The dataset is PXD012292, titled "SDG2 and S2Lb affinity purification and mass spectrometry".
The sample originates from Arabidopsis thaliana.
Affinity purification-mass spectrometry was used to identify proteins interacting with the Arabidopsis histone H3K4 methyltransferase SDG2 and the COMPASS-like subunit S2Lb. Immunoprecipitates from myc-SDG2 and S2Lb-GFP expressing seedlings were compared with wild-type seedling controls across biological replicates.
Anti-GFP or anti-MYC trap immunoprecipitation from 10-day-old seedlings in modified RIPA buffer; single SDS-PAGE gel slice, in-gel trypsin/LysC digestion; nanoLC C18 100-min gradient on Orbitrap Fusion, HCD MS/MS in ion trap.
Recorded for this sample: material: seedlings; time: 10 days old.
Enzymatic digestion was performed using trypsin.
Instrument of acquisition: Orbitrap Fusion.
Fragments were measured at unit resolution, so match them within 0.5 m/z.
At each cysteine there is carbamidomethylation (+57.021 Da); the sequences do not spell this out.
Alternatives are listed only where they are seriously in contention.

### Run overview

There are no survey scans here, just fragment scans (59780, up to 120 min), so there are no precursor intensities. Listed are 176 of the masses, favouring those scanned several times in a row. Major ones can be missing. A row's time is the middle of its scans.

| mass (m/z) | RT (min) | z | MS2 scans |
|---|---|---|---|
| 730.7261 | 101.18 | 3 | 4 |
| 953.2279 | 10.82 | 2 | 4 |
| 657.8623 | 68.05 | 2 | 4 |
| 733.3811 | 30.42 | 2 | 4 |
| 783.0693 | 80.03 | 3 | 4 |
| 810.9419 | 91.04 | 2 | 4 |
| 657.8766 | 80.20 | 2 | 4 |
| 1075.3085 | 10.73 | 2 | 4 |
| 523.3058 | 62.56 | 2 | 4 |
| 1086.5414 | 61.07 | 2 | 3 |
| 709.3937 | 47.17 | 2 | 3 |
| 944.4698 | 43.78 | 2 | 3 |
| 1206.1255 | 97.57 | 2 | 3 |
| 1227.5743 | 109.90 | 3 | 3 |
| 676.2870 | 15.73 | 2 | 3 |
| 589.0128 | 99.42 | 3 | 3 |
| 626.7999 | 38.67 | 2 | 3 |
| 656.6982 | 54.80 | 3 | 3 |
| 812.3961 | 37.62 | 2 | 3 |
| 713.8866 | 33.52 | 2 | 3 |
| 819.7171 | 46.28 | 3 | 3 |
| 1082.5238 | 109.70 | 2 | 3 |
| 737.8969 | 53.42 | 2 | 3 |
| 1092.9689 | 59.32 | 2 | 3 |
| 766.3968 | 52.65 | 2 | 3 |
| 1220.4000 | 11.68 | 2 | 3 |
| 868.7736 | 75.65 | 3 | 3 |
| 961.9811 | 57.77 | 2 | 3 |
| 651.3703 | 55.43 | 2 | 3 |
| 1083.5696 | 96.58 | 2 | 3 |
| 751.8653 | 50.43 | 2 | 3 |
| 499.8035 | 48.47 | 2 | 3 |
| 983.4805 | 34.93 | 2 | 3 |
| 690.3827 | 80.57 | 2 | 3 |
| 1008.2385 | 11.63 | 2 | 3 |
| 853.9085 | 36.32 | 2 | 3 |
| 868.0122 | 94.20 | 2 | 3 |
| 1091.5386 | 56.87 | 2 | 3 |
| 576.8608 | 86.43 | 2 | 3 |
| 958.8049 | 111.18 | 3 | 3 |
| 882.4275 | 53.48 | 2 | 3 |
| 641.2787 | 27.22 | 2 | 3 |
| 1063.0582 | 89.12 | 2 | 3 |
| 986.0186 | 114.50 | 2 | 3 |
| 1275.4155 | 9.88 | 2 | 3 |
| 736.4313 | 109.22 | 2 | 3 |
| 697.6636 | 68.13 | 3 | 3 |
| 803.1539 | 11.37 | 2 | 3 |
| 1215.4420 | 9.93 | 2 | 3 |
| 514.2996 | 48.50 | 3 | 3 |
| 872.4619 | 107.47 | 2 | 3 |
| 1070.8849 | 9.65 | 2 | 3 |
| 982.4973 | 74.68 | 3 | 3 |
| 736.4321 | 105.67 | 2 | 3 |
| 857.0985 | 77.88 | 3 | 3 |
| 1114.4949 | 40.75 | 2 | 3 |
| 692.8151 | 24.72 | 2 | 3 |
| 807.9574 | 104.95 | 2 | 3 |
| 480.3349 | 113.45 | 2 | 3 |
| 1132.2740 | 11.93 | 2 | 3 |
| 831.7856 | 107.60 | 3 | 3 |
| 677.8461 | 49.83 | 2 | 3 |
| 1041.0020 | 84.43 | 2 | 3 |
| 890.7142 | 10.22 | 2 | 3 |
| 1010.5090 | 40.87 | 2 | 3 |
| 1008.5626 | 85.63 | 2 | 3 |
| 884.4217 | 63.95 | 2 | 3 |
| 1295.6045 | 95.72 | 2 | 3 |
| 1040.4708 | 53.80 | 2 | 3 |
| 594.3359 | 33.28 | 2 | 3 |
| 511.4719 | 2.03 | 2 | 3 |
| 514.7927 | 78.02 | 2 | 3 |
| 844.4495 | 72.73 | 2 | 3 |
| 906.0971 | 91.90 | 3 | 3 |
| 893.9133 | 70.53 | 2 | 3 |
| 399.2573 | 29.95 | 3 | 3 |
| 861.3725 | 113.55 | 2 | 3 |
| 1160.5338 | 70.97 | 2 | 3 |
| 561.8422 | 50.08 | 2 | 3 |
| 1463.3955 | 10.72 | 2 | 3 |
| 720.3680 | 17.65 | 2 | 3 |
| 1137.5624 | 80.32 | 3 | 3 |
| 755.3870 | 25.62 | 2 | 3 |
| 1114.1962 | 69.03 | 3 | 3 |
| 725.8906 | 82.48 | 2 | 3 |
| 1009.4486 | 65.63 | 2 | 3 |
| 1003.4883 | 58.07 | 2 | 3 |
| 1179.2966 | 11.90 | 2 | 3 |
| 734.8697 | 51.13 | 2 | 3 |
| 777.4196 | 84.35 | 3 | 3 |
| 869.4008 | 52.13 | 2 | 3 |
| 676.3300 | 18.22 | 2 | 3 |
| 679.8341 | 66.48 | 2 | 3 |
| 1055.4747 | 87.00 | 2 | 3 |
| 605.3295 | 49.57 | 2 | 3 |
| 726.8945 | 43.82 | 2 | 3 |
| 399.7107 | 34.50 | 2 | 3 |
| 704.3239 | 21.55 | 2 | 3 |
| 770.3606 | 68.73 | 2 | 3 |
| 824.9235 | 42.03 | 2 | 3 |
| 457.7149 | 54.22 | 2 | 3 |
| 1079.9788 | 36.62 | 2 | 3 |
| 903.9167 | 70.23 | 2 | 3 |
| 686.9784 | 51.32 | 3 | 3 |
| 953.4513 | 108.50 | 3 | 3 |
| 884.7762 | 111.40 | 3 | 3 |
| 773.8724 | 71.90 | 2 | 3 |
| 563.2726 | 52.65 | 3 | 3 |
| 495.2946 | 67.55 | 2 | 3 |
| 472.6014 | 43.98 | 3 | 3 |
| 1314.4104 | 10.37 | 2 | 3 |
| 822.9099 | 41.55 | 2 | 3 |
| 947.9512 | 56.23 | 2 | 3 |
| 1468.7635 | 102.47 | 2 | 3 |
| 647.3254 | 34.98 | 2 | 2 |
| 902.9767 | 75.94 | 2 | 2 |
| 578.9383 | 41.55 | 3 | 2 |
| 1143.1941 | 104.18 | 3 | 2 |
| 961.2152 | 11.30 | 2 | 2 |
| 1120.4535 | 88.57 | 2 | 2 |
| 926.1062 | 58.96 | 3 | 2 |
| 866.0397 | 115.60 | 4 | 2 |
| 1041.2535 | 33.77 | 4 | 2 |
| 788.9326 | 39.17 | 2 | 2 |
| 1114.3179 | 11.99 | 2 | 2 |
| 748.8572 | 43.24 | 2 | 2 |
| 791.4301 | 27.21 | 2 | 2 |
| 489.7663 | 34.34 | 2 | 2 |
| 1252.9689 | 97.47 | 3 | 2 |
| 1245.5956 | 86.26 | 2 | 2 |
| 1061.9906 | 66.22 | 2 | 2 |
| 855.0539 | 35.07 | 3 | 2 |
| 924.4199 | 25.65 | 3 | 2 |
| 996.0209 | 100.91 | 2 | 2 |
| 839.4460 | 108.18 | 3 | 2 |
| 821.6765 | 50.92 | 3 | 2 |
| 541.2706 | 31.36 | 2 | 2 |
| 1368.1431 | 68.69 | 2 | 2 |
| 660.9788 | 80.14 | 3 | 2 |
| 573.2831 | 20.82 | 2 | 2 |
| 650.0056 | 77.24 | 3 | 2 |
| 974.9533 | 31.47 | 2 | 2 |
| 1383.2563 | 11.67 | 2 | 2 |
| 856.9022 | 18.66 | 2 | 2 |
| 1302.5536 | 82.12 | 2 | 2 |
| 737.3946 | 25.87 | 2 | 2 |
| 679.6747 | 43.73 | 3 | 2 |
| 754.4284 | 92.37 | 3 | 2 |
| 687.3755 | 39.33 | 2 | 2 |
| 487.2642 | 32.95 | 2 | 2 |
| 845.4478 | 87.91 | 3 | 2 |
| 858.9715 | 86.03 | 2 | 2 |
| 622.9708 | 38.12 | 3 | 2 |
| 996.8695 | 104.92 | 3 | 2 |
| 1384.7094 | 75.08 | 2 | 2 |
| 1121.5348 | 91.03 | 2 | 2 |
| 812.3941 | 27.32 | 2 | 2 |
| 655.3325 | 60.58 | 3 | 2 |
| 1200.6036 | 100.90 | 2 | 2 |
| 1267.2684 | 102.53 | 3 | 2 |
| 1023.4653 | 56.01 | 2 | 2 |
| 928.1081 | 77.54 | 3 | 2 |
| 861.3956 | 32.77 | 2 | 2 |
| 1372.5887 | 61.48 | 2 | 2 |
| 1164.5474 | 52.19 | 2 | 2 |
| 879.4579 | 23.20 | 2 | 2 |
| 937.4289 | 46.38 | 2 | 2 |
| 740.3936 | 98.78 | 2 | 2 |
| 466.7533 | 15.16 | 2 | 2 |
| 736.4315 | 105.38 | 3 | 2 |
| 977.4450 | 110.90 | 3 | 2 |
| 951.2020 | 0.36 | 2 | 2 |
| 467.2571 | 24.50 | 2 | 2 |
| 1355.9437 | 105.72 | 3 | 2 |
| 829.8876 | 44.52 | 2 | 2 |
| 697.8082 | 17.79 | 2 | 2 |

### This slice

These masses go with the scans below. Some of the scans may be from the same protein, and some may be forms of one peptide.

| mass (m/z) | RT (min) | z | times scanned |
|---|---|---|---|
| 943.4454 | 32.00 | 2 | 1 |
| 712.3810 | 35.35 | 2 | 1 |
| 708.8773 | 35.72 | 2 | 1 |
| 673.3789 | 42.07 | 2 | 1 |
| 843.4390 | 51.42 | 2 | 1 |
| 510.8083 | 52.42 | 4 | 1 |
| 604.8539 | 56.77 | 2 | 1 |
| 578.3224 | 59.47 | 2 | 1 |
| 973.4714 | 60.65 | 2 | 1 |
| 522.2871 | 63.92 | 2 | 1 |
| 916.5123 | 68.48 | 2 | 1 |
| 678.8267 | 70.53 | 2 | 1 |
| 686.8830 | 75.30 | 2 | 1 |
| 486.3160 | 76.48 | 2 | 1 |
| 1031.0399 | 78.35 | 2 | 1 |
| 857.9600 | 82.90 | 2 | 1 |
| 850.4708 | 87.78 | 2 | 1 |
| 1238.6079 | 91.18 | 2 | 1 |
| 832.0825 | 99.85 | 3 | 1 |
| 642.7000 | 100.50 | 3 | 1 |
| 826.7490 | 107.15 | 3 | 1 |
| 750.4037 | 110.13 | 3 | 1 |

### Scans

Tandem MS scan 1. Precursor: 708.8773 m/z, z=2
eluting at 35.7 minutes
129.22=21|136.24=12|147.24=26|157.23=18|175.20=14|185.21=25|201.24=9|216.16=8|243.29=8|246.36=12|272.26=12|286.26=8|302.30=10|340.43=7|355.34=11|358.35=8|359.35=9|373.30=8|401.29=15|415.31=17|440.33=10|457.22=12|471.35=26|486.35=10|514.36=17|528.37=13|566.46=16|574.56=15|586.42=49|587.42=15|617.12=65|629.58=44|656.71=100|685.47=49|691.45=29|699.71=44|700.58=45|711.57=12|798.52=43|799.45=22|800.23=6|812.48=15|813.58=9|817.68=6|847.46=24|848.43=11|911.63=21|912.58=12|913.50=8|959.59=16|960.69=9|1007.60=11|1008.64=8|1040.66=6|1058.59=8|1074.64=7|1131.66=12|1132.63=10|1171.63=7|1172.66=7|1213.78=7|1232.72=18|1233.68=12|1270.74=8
Explained peaks:
617.12: y11++
586.42: b11++
699.71: precursor-H2O++
147.24: y1
185.21: b2
129.22: y1-H2O
157.23: a2
1232.72: y11
566.46: y10++
959.59: y8
812.48: y7
574.56: y5
246.36: y2
1131.66: y10
711.57: y6
1233.68: y11 isotope
1132.63: y10 isotope
440.33: b5-H2O
359.35: y3
960.69: y8 isotope
813.58: y7 isotope
286.26: b3
1058.59: b10
1270.74: b12
1171.63: b11
1074.64: y9
1040.66: b10-H2O
Leading candidate: LATGDFTHSQLVK 99%
Source protein: E3 ubiquitin-protein ligase PRT6 (PRT6, F4KCC2)

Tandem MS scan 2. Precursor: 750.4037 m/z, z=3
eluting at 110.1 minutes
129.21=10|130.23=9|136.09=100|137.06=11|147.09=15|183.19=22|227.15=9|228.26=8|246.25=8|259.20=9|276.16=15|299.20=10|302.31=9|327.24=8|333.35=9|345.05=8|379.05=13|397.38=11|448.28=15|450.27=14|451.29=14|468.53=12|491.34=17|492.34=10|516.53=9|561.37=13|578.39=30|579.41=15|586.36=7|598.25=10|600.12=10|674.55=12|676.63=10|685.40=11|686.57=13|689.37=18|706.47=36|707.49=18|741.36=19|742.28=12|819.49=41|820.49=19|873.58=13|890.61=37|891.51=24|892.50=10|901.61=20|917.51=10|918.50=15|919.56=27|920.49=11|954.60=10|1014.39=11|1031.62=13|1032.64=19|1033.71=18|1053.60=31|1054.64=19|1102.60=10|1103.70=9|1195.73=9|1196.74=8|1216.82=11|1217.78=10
Explained peaks:
136.09: imm. Y
819.49: y8
890.61: y9
706.47: y7
1053.60: y10
578.39: y6
919.56: b9
891.51: y9 isotope
820.49: y8 isotope
1054.64: y10 isotope
1032.64: b10
707.49: y7 isotope
689.37: y7-NH3
491.34: y5
147.09: y1
448.28: b4
579.41: y6 isotope
561.37: b5
674.55: b6
1216.82: y11
920.49: b9 isotope
129.21: y1-H2O
1217.78: y11 isotope
333.35: y3
1195.73: b11
246.25: y2
1196.74: b11 isotope
Leading candidate: ATFQIISSALYYALQSGTSVK via the M+1 peak 99%
Source protein: E3 ubiquitin-protein ligase PRT6 (PRT6, F4KCC2)

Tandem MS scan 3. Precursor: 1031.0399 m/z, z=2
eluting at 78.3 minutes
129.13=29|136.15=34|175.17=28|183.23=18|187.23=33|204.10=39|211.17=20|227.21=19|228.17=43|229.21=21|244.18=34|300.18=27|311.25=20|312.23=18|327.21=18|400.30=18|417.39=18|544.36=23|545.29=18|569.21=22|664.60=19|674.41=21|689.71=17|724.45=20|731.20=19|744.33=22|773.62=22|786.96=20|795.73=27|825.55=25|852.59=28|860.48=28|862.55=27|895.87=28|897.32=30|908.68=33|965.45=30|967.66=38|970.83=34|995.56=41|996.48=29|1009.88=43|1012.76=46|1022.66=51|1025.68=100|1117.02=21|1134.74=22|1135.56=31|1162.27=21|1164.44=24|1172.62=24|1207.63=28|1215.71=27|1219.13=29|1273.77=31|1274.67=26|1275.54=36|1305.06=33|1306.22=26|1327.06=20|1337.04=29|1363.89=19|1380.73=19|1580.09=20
Explained peaks:
1025.68: y9
228.17: b2
1273.77: y11
175.17: y1
1274.67: y11 isotope
1172.62: y10
211.17: b2-NH3
327.21: b3
Leading candidate: VQVGVFSATM[+15.9949]PPEALEITR 90%
Source protein: Eukaryotic initiation factor 4A-3 (TIF4A-3, Q9CAI7)

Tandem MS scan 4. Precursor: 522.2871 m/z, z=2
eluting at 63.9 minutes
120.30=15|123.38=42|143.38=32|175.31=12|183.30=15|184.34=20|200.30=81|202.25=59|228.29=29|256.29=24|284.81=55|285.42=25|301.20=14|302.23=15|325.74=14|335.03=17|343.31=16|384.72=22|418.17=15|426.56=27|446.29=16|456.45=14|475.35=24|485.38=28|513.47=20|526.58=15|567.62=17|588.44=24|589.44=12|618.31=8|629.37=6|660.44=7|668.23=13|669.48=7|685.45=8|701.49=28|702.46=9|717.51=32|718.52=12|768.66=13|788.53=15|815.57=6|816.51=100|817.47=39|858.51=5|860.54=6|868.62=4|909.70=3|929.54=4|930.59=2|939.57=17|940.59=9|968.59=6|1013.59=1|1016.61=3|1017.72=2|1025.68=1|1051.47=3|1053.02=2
Explained peaks:
816.51: y6
200.30: a2
817.47: y6 isotope
228.29: b2
701.49: y5
475.35: y3
588.44: y4
513.47: precursor-H2O++
343.31: b3
456.45: b4 or y7-H2O++
589.44: y4 isotope
175.31: y1
702.46: y5 isotope
929.54: y7
930.59: y7 isotope
Leading candidate: NIDLLWNR 95%
Source protein: E3 ubiquitin-protein ligase PRT6 (PRT6, F4KCC2)

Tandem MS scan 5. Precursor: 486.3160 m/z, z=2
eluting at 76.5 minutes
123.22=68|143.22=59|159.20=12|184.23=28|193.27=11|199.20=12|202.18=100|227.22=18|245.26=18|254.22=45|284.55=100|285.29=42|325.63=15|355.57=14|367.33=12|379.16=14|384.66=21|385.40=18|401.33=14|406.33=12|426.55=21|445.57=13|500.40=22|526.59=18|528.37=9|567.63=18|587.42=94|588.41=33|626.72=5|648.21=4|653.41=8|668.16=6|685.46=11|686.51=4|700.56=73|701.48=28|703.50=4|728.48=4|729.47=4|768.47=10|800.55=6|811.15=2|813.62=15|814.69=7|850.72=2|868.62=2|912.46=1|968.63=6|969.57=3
Explained peaks:
587.42: y5
700.56: y6
254.22: b3-H2O
285.29: y5-H2O++
588.41: y5 isotope
701.48: y6 isotope
500.40: y4
385.40: b4
813.62: y7
401.33: y3
367.33: b4-H2O
159.20: b2
814.69: y7 isotope
Leading candidate: GTILSVLLR 99%
Source protein: E3 ubiquitin-protein ligase PRT6 (PRT6, F4KCC2)

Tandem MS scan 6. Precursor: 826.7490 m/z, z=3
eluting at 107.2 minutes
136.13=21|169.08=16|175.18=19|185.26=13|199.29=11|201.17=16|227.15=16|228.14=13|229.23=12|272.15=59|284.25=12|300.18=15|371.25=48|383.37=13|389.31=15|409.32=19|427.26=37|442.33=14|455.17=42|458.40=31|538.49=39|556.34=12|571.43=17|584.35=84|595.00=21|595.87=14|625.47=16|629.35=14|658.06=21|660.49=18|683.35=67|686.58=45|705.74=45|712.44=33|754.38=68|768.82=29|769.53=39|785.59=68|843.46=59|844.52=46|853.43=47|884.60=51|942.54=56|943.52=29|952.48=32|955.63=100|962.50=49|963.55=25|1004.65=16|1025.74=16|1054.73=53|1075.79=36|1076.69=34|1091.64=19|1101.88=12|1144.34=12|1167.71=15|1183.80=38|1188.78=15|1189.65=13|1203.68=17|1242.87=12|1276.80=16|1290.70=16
Explained peaks:
843.46: y7
272.15: b3
942.54: y8
962.50: b9
686.58: b13-H2O++
538.49: y4
1075.79: b10
712.44: y6
943.52: y8 isotope
963.55: b9 isotope
595.00: b11++
409.32: y3 or b4
175.18: y1
1203.68: y10
625.47: y5
1290.70: y11
1188.78: b11
629.35: b12-H2O++
1189.65: b11 isotope
Leading candidate: ASLHPDDLLLLSNFVMSSESFR 99%
Source protein: Vacuolar fusion protein MON1 homolog (MON1, Q9SKN1)

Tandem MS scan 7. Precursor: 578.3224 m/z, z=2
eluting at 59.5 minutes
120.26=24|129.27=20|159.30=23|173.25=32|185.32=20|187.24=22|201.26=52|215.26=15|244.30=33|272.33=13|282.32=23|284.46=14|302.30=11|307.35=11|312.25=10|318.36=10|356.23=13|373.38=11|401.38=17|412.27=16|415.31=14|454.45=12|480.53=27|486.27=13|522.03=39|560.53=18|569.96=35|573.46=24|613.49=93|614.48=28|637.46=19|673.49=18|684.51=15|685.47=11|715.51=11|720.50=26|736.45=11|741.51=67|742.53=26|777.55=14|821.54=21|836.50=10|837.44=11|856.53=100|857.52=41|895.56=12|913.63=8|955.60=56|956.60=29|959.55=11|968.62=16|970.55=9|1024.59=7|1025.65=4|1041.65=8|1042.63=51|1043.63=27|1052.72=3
Explained peaks:
856.53: y8
613.49: y5
741.51: y7
955.60: y9
201.26: b2
1042.63: y10
857.52: y8 isotope
522.03: y10++
173.25: a2
956.60: y9 isotope
614.48: y5 isotope
1043.63: y10 isotope
742.53: y7 isotope
282.32: b3-H2O
401.38: y3
684.51: y6
415.31: b4
272.33: a3
307.35: y5++
1024.59: y10-H2O
Leading candidate: ISVDGAPDLLR 99%
Source protein: E3 ubiquitin-protein ligase PRT6 (PRT6, F4KCC2)

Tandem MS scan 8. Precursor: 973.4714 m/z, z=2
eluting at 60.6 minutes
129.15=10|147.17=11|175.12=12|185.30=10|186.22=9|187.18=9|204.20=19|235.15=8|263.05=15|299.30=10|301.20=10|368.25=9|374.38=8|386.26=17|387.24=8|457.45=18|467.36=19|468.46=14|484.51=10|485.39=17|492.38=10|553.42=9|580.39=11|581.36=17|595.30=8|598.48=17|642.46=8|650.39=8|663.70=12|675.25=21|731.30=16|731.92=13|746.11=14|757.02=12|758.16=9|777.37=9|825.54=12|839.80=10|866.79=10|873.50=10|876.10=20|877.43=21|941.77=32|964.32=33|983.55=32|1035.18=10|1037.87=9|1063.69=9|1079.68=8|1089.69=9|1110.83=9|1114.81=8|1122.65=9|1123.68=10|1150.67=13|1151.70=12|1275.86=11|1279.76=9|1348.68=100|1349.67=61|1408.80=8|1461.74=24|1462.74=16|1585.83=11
Explained peaks:
1348.68: y12
1349.67: y12 isotope
964.32: precursor-H2O++
1461.74: y13
467.36: b5-H2O
457.45: a5
386.26: b4
485.39: b5
598.48: b6
581.36: b6-NH3
1462.74: y13 isotope
1585.83: a15
580.39: y5 or b6-H2O
147.17: y1
185.30: b2
129.15: y1-H2O
299.30: b3
1063.69: b10-H2O
1122.65: y10
368.25: b4-H2O
Leading candidate: LANSVLPECPGDLCSVSK 90%
Source protein: E3 ubiquitin-protein ligase PRT6 (PRT6, F4KCC2)

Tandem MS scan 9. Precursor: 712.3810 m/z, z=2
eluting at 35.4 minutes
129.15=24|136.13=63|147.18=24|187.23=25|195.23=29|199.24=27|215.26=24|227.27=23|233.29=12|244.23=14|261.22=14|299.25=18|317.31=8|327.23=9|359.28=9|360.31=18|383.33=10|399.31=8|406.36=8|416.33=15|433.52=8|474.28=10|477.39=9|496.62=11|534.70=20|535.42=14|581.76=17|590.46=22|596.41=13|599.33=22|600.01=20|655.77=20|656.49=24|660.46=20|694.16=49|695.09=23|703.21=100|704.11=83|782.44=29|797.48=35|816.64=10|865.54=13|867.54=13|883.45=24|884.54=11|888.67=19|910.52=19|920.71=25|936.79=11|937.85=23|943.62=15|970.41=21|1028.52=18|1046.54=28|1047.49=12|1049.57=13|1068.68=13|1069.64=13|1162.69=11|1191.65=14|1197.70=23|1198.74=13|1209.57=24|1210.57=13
Explained peaks:
703.21: precursor-H2O++
797.48: y6
199.24: a2
227.27: b2
1197.70: y10
660.46: y5
910.52: y7
416.33: y3
1068.68: y9
1198.74: y10 isotope
399.31: y3-NH3 or y6++
Leading candidate: ILEGTLHEDLQR 99%
Source protein: hypothetical protein (AT9943_LOCUS2334, A0A7G2DX04)

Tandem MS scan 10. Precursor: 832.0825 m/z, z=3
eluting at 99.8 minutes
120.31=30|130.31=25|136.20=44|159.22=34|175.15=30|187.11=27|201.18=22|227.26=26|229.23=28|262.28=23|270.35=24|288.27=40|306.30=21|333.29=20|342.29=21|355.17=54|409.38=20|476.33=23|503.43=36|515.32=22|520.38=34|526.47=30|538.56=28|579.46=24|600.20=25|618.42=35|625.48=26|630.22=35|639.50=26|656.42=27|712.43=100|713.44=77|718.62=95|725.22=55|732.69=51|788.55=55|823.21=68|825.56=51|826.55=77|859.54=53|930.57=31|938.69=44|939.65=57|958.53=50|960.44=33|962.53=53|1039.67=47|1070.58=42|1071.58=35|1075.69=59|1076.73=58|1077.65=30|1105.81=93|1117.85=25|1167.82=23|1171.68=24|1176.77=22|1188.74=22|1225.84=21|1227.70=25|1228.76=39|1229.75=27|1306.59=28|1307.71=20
Relative to scan 6, the neutral mass is about 16.00 Da heavier. The peaks in common include scan 6's b9, b10, b11, y1, y5 and y6. Shifted by that mass: scan 6's y7 to 859.54, y8 to 958.53, y11 to 1306.59.
Explained peaks:
712.43: y6
826.55: precursor-H2O+++
1075.69: b10
859.54: y7
962.53: b9
958.53: y8
159.22: b2
120.31: imm. F
175.15: y1
1306.59: y11
538.56: b10++
625.48: y5
1188.74: b11
409.38: y3 or b4
1307.71: y11 isotope
Leading candidate: ASLHPDDLLLLSNFVM[+15.9949]SSESFR 99%
Source protein: Vacuolar fusion protein MON1 homolog (MON1, Q9SKN1)

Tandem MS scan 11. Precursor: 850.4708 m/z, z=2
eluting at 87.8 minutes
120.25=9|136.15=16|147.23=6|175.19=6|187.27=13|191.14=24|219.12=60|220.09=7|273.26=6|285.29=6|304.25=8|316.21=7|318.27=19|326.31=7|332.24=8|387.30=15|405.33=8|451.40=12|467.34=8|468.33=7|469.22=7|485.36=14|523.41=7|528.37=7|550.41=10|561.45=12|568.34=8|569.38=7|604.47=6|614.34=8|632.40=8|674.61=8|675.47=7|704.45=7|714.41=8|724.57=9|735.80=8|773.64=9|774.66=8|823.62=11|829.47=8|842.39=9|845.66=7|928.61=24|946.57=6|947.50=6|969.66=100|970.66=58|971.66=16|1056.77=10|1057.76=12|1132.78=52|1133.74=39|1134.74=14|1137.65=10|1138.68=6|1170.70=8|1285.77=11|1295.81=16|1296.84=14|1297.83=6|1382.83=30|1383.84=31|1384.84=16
Explained peaks:
969.66: y9
219.12: b2
970.66: y9 isotope
1132.78: y10
1133.74: y10 isotope
1383.84: y12 isotope
1382.83: y12
191.14: a2
318.27: b3
1295.81: y11
136.15: imm. Y
387.30: b4-H2O
1296.84: y11 isotope
485.36: y9++
561.45: y5
550.41: b5-H2O
120.25: imm. F
773.64: y7
405.33: b4
674.61: y6
568.34: b5
714.41: b6-NH3
147.23: y1
Leading candidate: AFVSYYPVVISEVVK 99%
Source protein: E3 ubiquitin-protein ligase PRT6 (PRT6, F4KCC2)

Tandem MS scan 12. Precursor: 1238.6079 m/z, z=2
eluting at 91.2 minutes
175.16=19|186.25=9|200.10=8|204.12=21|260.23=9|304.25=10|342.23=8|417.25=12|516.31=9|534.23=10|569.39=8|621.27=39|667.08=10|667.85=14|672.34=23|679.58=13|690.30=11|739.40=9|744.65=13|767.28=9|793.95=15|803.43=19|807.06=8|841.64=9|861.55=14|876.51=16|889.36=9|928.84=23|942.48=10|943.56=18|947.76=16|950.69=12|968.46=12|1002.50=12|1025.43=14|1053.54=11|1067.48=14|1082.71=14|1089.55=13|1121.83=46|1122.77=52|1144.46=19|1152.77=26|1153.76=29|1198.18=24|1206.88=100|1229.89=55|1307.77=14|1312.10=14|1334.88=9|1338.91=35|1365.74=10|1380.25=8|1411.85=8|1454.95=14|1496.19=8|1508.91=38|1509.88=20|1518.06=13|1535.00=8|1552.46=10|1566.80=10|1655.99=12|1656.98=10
Explained peaks:
1229.89: precursor-H2O++
621.27: b5
1508.91: y14
1338.91: y12
1152.77: y10
928.84: y17++
1509.88: y14 isotope
1144.46: y21++
803.43: b7-H2O
175.16: y1
1307.77: b12-NH3
1025.43: b9
744.65: y6
417.25: y3
1655.99: y15
968.46: b8 or y8
950.69: y8-H2O or b8-H2O
690.30: b6-H2O
534.23: b4
304.25: y2
1656.98: y15 isotope
516.31: b4-H2O or y4
Leading candidate: [+42.0106]-M[+15.9949]ETNSSLFGLVSPSSHDLVIER 99%
Source protein: E3 ubiquitin-protein ligase PRT6 (PRT6, F4KCC2)

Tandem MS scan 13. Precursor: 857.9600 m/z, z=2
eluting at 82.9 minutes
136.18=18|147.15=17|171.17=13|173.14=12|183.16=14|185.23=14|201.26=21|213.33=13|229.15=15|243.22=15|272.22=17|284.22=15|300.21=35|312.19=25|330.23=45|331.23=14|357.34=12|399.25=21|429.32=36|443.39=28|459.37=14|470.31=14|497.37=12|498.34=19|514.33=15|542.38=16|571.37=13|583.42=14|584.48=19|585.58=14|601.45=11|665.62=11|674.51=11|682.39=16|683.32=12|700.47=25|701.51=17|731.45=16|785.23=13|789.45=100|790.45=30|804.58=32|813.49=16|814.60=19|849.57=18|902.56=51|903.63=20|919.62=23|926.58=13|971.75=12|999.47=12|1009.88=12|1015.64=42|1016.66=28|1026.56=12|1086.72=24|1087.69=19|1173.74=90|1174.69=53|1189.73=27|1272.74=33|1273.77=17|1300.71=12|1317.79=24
Explained peaks:
789.45: y7
1173.74: y11
1174.69: y11 isotope
902.56: y8
330.23: b3
1015.64: y9
1272.74: y12
790.45: y7 isotope
443.39: b4
1016.66: y9 isotope
700.47: b7
312.19: b3-H2O
1086.72: y10
201.26: b2
903.63: y8 isotope
1087.69: y10 isotope
147.15: y1
1273.77: y12 isotope
682.39: b7-H2O
813.49: b8
542.38: b5
514.33: a5
183.16: b2-H2O
926.58: b9
173.14: a2
601.45: a6
Leading candidate: ISELVSALLPTDDDVK 99%
Source protein: E3 ubiquitin-protein ligase PRT6 (PRT6, F4KCC2)

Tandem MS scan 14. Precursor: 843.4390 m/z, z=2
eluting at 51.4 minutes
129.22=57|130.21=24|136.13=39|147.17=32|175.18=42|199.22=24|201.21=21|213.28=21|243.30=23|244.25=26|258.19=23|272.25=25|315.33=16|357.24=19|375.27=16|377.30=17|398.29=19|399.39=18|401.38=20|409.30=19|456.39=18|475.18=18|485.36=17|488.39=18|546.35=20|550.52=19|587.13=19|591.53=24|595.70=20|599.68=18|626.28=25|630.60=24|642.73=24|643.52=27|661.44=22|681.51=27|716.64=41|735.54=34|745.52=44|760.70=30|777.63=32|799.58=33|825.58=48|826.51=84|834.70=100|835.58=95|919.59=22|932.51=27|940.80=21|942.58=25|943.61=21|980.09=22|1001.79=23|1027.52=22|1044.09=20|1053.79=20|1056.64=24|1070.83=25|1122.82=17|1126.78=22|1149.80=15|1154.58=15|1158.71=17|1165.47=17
Explained peaks:
834.70: precursor-H2O++
175.18: y1
716.64: y6
942.58: y8
1056.64: y9
630.60: b6
401.38: y3
1154.58: y10-NH3
Leading candidate: KLGDTDNPEVSELLR 90%
Source protein: Conserved oligomeric Golgi complex subunit 6 (COG6, Q6NMI3)

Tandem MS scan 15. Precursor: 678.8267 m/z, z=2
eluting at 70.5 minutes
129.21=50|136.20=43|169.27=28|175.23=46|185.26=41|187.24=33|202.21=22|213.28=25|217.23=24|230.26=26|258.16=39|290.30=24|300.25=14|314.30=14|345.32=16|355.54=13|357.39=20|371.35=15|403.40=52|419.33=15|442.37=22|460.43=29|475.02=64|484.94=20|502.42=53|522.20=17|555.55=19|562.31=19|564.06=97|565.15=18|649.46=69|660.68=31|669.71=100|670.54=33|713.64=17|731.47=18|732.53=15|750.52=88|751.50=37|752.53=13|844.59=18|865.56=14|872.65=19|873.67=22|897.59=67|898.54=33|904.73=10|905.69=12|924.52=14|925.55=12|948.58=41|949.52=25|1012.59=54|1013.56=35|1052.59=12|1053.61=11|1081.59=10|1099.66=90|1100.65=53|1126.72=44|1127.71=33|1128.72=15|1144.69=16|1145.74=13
Explained peaks:
669.71: precursor-H2O++
1099.66: y9
750.52: y6
649.46: y5
897.59: y7
1012.59: y8
502.42: y4
1100.65: y9 isotope
403.40: y3
129.21: b2
175.23: y1
258.16: b3
751.50: y6 isotope
1013.56: y8 isotope
898.54: y7 isotope
230.26: a3
290.30: y2
442.37: b5-H2O
345.32: b4
1081.59: y9-H2O
Leading candidate: AGESDFTFVLDR 99%
Source protein: Conserved oligomeric Golgi complex subunit 6 (COG6, Q6NMI3)

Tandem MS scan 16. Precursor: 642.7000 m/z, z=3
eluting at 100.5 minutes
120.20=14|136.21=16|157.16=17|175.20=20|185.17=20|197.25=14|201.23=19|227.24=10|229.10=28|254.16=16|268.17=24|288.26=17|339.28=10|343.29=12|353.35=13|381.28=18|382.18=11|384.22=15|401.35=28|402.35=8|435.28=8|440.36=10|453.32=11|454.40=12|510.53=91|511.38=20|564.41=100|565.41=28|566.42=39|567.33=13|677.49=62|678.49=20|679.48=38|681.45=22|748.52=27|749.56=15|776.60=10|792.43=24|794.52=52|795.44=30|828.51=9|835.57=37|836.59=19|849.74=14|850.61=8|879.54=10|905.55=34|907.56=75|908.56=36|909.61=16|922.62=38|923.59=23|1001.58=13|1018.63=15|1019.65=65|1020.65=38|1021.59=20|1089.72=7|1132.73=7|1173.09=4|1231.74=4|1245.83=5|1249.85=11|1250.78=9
Explained peaks:
564.41: y4
510.53: y9++
907.56: b8
1019.65: y9
677.49: y5
794.52: b7
922.62: y8
1020.65: y9 isotope
835.57: y7
908.56: b8 isotope
795.44: b7 isotope
401.35: y3
565.41: y4 isotope
229.10: b2
748.52: y6
923.59: y8 isotope
681.45: b6
678.49: y5 isotope
175.20: y1
201.23: y3++ or a2
836.59: y7 isotope
157.16: y1-H2O
288.26: y2
136.21: imm. Y
749.56: y6 isotope
849.74: y15++
120.20: imm. F
454.40: b8++
1249.85: b12
339.28: y5++
1250.78: b12 isotope
402.35: y3 isotope
1132.73: y10
1245.83: y11
1231.74: b12-H2O
Leading candidate: IDPFHALLPSSAIYLIR 99%
Source protein: E3 ubiquitin-protein ligase PRT6 (PRT6, F4KCC2)

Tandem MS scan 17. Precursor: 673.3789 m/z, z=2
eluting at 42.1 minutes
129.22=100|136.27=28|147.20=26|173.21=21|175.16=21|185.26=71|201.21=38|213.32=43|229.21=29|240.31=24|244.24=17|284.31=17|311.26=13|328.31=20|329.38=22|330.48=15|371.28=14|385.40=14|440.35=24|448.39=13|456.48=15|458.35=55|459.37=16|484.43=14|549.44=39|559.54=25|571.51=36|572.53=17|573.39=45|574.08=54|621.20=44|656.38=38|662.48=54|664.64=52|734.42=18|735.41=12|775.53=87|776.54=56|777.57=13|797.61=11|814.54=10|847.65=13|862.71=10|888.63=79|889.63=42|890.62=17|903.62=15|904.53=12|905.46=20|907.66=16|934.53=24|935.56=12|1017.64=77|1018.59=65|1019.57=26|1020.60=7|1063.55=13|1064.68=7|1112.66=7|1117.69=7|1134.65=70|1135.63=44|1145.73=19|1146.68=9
Explained peaks:
775.53: y6
888.63: y7
1017.64: y8
776.54: y6 isotope
458.35: b4
662.48: y5
664.64: precursor-H2O++
573.39: y9++
889.63: y7 isotope
549.44: y4
201.21: b2
571.51: b5
440.35: b4-H2O
329.38: b3
175.16: y1
173.21: a2
1145.73: y9
572.53: b5 isotope
244.24: y2-H2O
459.37: b4 isotope
311.26: b3-H2O
448.39: y3
797.61: b7
1146.68: y9 isotope
Leading candidate: AEKEIIITWSR 99%
Source protein: Small ribosomal subunit protein uS19c (rps19, P56808)

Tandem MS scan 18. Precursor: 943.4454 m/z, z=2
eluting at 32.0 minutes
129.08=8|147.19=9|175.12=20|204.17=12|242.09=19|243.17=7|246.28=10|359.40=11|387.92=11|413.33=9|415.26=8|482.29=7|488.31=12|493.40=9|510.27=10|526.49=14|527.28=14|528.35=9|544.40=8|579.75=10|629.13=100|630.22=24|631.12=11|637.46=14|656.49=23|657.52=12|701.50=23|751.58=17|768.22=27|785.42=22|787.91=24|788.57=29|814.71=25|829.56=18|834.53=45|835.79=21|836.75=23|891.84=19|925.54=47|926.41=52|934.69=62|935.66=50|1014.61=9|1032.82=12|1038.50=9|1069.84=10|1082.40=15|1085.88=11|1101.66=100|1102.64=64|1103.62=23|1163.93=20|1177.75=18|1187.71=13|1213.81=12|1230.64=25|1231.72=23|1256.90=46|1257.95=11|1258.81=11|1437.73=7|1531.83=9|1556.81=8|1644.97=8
Explained peaks:
1101.66: y10
1102.64: y10 isotope
934.69: precursor-H2O++
1230.64: y11
701.50: y6
1231.72: y11 isotope
656.49: b6
785.42: b7
175.12: y1
242.09: b2
527.28: b5
488.31: y4
657.52: b6 isotope
359.40: y3
246.28: y2
510.27: b5-NH3
1038.50: b10-H2O
413.33: b4
Leading candidate: LQNGNEEPSSENVELAR 99%
Source protein: Protein KINESIN LIGHT CHAIN-RELATED 3 (KLCR3, F4HSX9)

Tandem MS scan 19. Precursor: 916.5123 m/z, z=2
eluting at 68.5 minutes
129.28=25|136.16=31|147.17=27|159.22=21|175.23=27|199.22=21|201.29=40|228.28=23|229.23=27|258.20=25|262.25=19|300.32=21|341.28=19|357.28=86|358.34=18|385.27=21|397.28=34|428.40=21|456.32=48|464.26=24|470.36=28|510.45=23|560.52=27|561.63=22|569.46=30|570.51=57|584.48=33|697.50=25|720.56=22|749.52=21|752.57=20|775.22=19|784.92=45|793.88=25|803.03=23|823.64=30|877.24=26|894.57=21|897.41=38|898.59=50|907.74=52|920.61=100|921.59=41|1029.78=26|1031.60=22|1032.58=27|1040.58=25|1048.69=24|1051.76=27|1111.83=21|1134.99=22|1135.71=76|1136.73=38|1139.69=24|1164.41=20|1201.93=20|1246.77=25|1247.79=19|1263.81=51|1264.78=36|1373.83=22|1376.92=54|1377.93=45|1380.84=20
Explained peaks:
920.61: y8
357.28: b3
1135.71: y10
1376.92: y12
907.74: precursor-H2O++
1263.81: y11
456.32: b4
1377.93: y12 isotope
921.59: y8 isotope
201.29: a2
1136.73: y10 isotope
1264.78: y11 isotope
397.28: y3
136.16: imm. Y
569.46: b5
823.64: y7
147.17: y1
229.23: b2
129.28: y1-H2O
697.50: b6
1246.77: y11-NH3
1048.69: y9
510.45: y4
894.57: b8-H2O
428.40: a4
1247.79: y11-NH3 isotope
358.34: b3 isotope
Leading candidate: VEQVLQSQPSLIISYK 99%
Source protein: Conserved oligomeric Golgi complex subunit 6 (COG6, Q6NMI3)

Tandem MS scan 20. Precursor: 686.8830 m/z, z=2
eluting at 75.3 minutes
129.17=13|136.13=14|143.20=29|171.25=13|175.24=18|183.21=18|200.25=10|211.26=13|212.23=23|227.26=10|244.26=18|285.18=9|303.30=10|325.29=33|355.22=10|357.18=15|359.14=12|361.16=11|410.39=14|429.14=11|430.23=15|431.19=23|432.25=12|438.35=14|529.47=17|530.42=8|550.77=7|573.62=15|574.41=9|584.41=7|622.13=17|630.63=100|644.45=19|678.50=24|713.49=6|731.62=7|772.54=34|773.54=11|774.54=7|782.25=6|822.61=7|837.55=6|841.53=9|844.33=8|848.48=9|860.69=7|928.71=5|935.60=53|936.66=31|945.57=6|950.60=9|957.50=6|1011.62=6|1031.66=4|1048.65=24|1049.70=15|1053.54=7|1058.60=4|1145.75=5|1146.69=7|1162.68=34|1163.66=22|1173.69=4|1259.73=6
Explained peaks:
630.63: y10++
935.60: y7
772.54: y6
1162.68: y9
325.29: b3
936.66: y7 isotope
1048.65: y8
1163.66: y9 isotope
644.45: y5
175.24: y1
183.21: a2
529.47: y4
1049.70: y8 isotope
438.35: b4
136.13: imm. Y
410.39: a4
211.26: b2
773.54: y6 isotope
303.30: y2
285.18: y2-H2O
584.41: b5-NH3
1053.54: b9-NH3
957.50: b8
1259.73: y10
1145.75: y9-NH3
1031.66: y8-NH3
Leading candidate: LPNLYQDLLQR 99%
Source protein: E3 ubiquitin-protein ligase PRT6 (PRT6, F4KCC2)

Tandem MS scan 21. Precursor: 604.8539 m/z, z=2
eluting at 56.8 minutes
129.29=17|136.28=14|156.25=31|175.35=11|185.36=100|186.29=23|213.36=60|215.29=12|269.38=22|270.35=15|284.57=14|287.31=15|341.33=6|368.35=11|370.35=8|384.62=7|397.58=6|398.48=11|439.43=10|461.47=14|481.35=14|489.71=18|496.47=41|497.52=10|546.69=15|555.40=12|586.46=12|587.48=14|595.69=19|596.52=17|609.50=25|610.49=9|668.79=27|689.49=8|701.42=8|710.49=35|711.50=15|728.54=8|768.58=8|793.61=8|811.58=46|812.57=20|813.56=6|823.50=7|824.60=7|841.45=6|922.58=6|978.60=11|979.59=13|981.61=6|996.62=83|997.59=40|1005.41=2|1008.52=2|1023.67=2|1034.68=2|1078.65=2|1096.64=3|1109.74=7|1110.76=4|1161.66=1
Explained peaks:
185.36: a2
996.62: y10
213.36: b2
811.58: y8
496.47: y5
997.59: y10 isotope
710.49: y7
156.25: y1
609.50: y6
269.38: y2
812.57: y8 isotope
270.35: b3
711.50: y7 isotope
481.35: b5-H2O
461.47: y9-H2O++
979.59: y10-NH3
555.40: y11++
398.48: b4
368.35: y3
978.60: y10-H2O
439.43: y4
497.52: y5 isotope
610.49: y6 isotope
793.61: y8-H2O
370.35: a4
824.60: b9-NH3
823.50: b9-H2O
1109.74: y11
397.58: y8-H2O++
1110.76: y11 isotope
Leading candidate: VLGQTTIGAVLH 99%
Source protein: E3 ubiquitin-protein ligase PRT6 (PRT6, F4KCC2)

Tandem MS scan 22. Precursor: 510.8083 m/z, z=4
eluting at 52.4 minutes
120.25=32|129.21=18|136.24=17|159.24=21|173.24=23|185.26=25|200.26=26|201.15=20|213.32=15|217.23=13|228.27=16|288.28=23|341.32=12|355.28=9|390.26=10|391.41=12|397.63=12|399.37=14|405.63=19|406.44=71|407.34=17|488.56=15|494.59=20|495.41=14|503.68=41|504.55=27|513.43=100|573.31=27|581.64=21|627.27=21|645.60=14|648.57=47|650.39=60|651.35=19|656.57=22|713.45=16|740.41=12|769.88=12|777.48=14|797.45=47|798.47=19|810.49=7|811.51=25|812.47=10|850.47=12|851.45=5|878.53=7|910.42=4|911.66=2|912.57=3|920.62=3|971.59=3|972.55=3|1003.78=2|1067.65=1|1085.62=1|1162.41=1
Explained peaks: no ion series assigned
Leading candidate: unknown

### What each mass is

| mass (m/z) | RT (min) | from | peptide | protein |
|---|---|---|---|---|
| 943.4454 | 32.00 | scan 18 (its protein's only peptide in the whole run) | LQNGNEEPSSENVELAR | KLCR3 (rests on one peptide) |
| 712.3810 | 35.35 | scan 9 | ILEGTLHEDLQR | hypothetical protein (A0A7G2DX04) |
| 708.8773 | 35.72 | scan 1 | LATGDFTHSQLVK | PRT6 |
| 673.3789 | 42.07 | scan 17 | AEKEIIITWSR | rps19 |
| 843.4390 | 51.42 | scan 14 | KLGDTDNPEVSELLR | COG6 |
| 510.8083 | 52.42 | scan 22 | unassigned | - |
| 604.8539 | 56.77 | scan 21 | VLGQTTIGAVLH | PRT6 |
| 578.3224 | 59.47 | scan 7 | ISVDGAPDLLR | PRT6 |
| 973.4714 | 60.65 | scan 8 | LANSVLPECPGDLCSVSK | PRT6 |
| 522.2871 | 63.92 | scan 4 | NIDLLWNR | PRT6 |
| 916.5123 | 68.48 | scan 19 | VEQVLQSQPSLIISYK | COG6 |
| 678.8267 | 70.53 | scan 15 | AGESDFTFVLDR | COG6 |
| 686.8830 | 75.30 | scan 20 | LPNLYQDLLQR | PRT6 |
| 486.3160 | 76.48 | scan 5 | GTILSVLLR | PRT6 |
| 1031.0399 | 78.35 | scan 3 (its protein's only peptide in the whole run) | VQVGVFSATM[+15.9949]PPEALEITR | TIF4A-3 (rests on one peptide) |
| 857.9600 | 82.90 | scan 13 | ISELVSALLPTDDDVK | PRT6 |
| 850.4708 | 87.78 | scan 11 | AFVSYYPVVISEVVK | PRT6 |
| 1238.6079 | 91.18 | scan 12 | [+42.0106]-M[+15.9949]ETNSSLFGLVSPSSHDLVIER | PRT6 |
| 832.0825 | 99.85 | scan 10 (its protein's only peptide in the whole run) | ASLHPDDLLLLSNFVM[+15.9949]SSESFR | MON1 (rests on one peptide) |
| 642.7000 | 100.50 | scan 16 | IDPFHALLPSSAIYLIR | PRT6 |
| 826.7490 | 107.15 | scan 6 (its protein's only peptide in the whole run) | ASLHPDDLLLLSNFVMSSESFR | MON1 (rests on one peptide) |
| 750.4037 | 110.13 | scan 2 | ATFQIISSALYYALQSGTSVK via the M+1 peak | PRT6 |

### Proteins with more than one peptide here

- Scans 1, 2, 4, 5, 7, 8, 11, 12, 13, 16, 20 and 21: 12 peptides of E3 ubiquitin-protein ligase PRT6 (PRT6, F4KCC2). These scans cover residues 1-22, 49-64, 317-331, 543-559, 877-889, 985-1005, 1243-1253, 1442-1459, 1587-1595, 1646-1653, 1867-1877 and 1995-2006 of its 2006 residues.
- Scans 14, 15 and 19: 3 peptides of Conserved oligomeric Golgi complex subunit 6 (COG6, Q6NMI3). These scans cover residues 208-222, 325-336 and 349-364 of its 680 residues.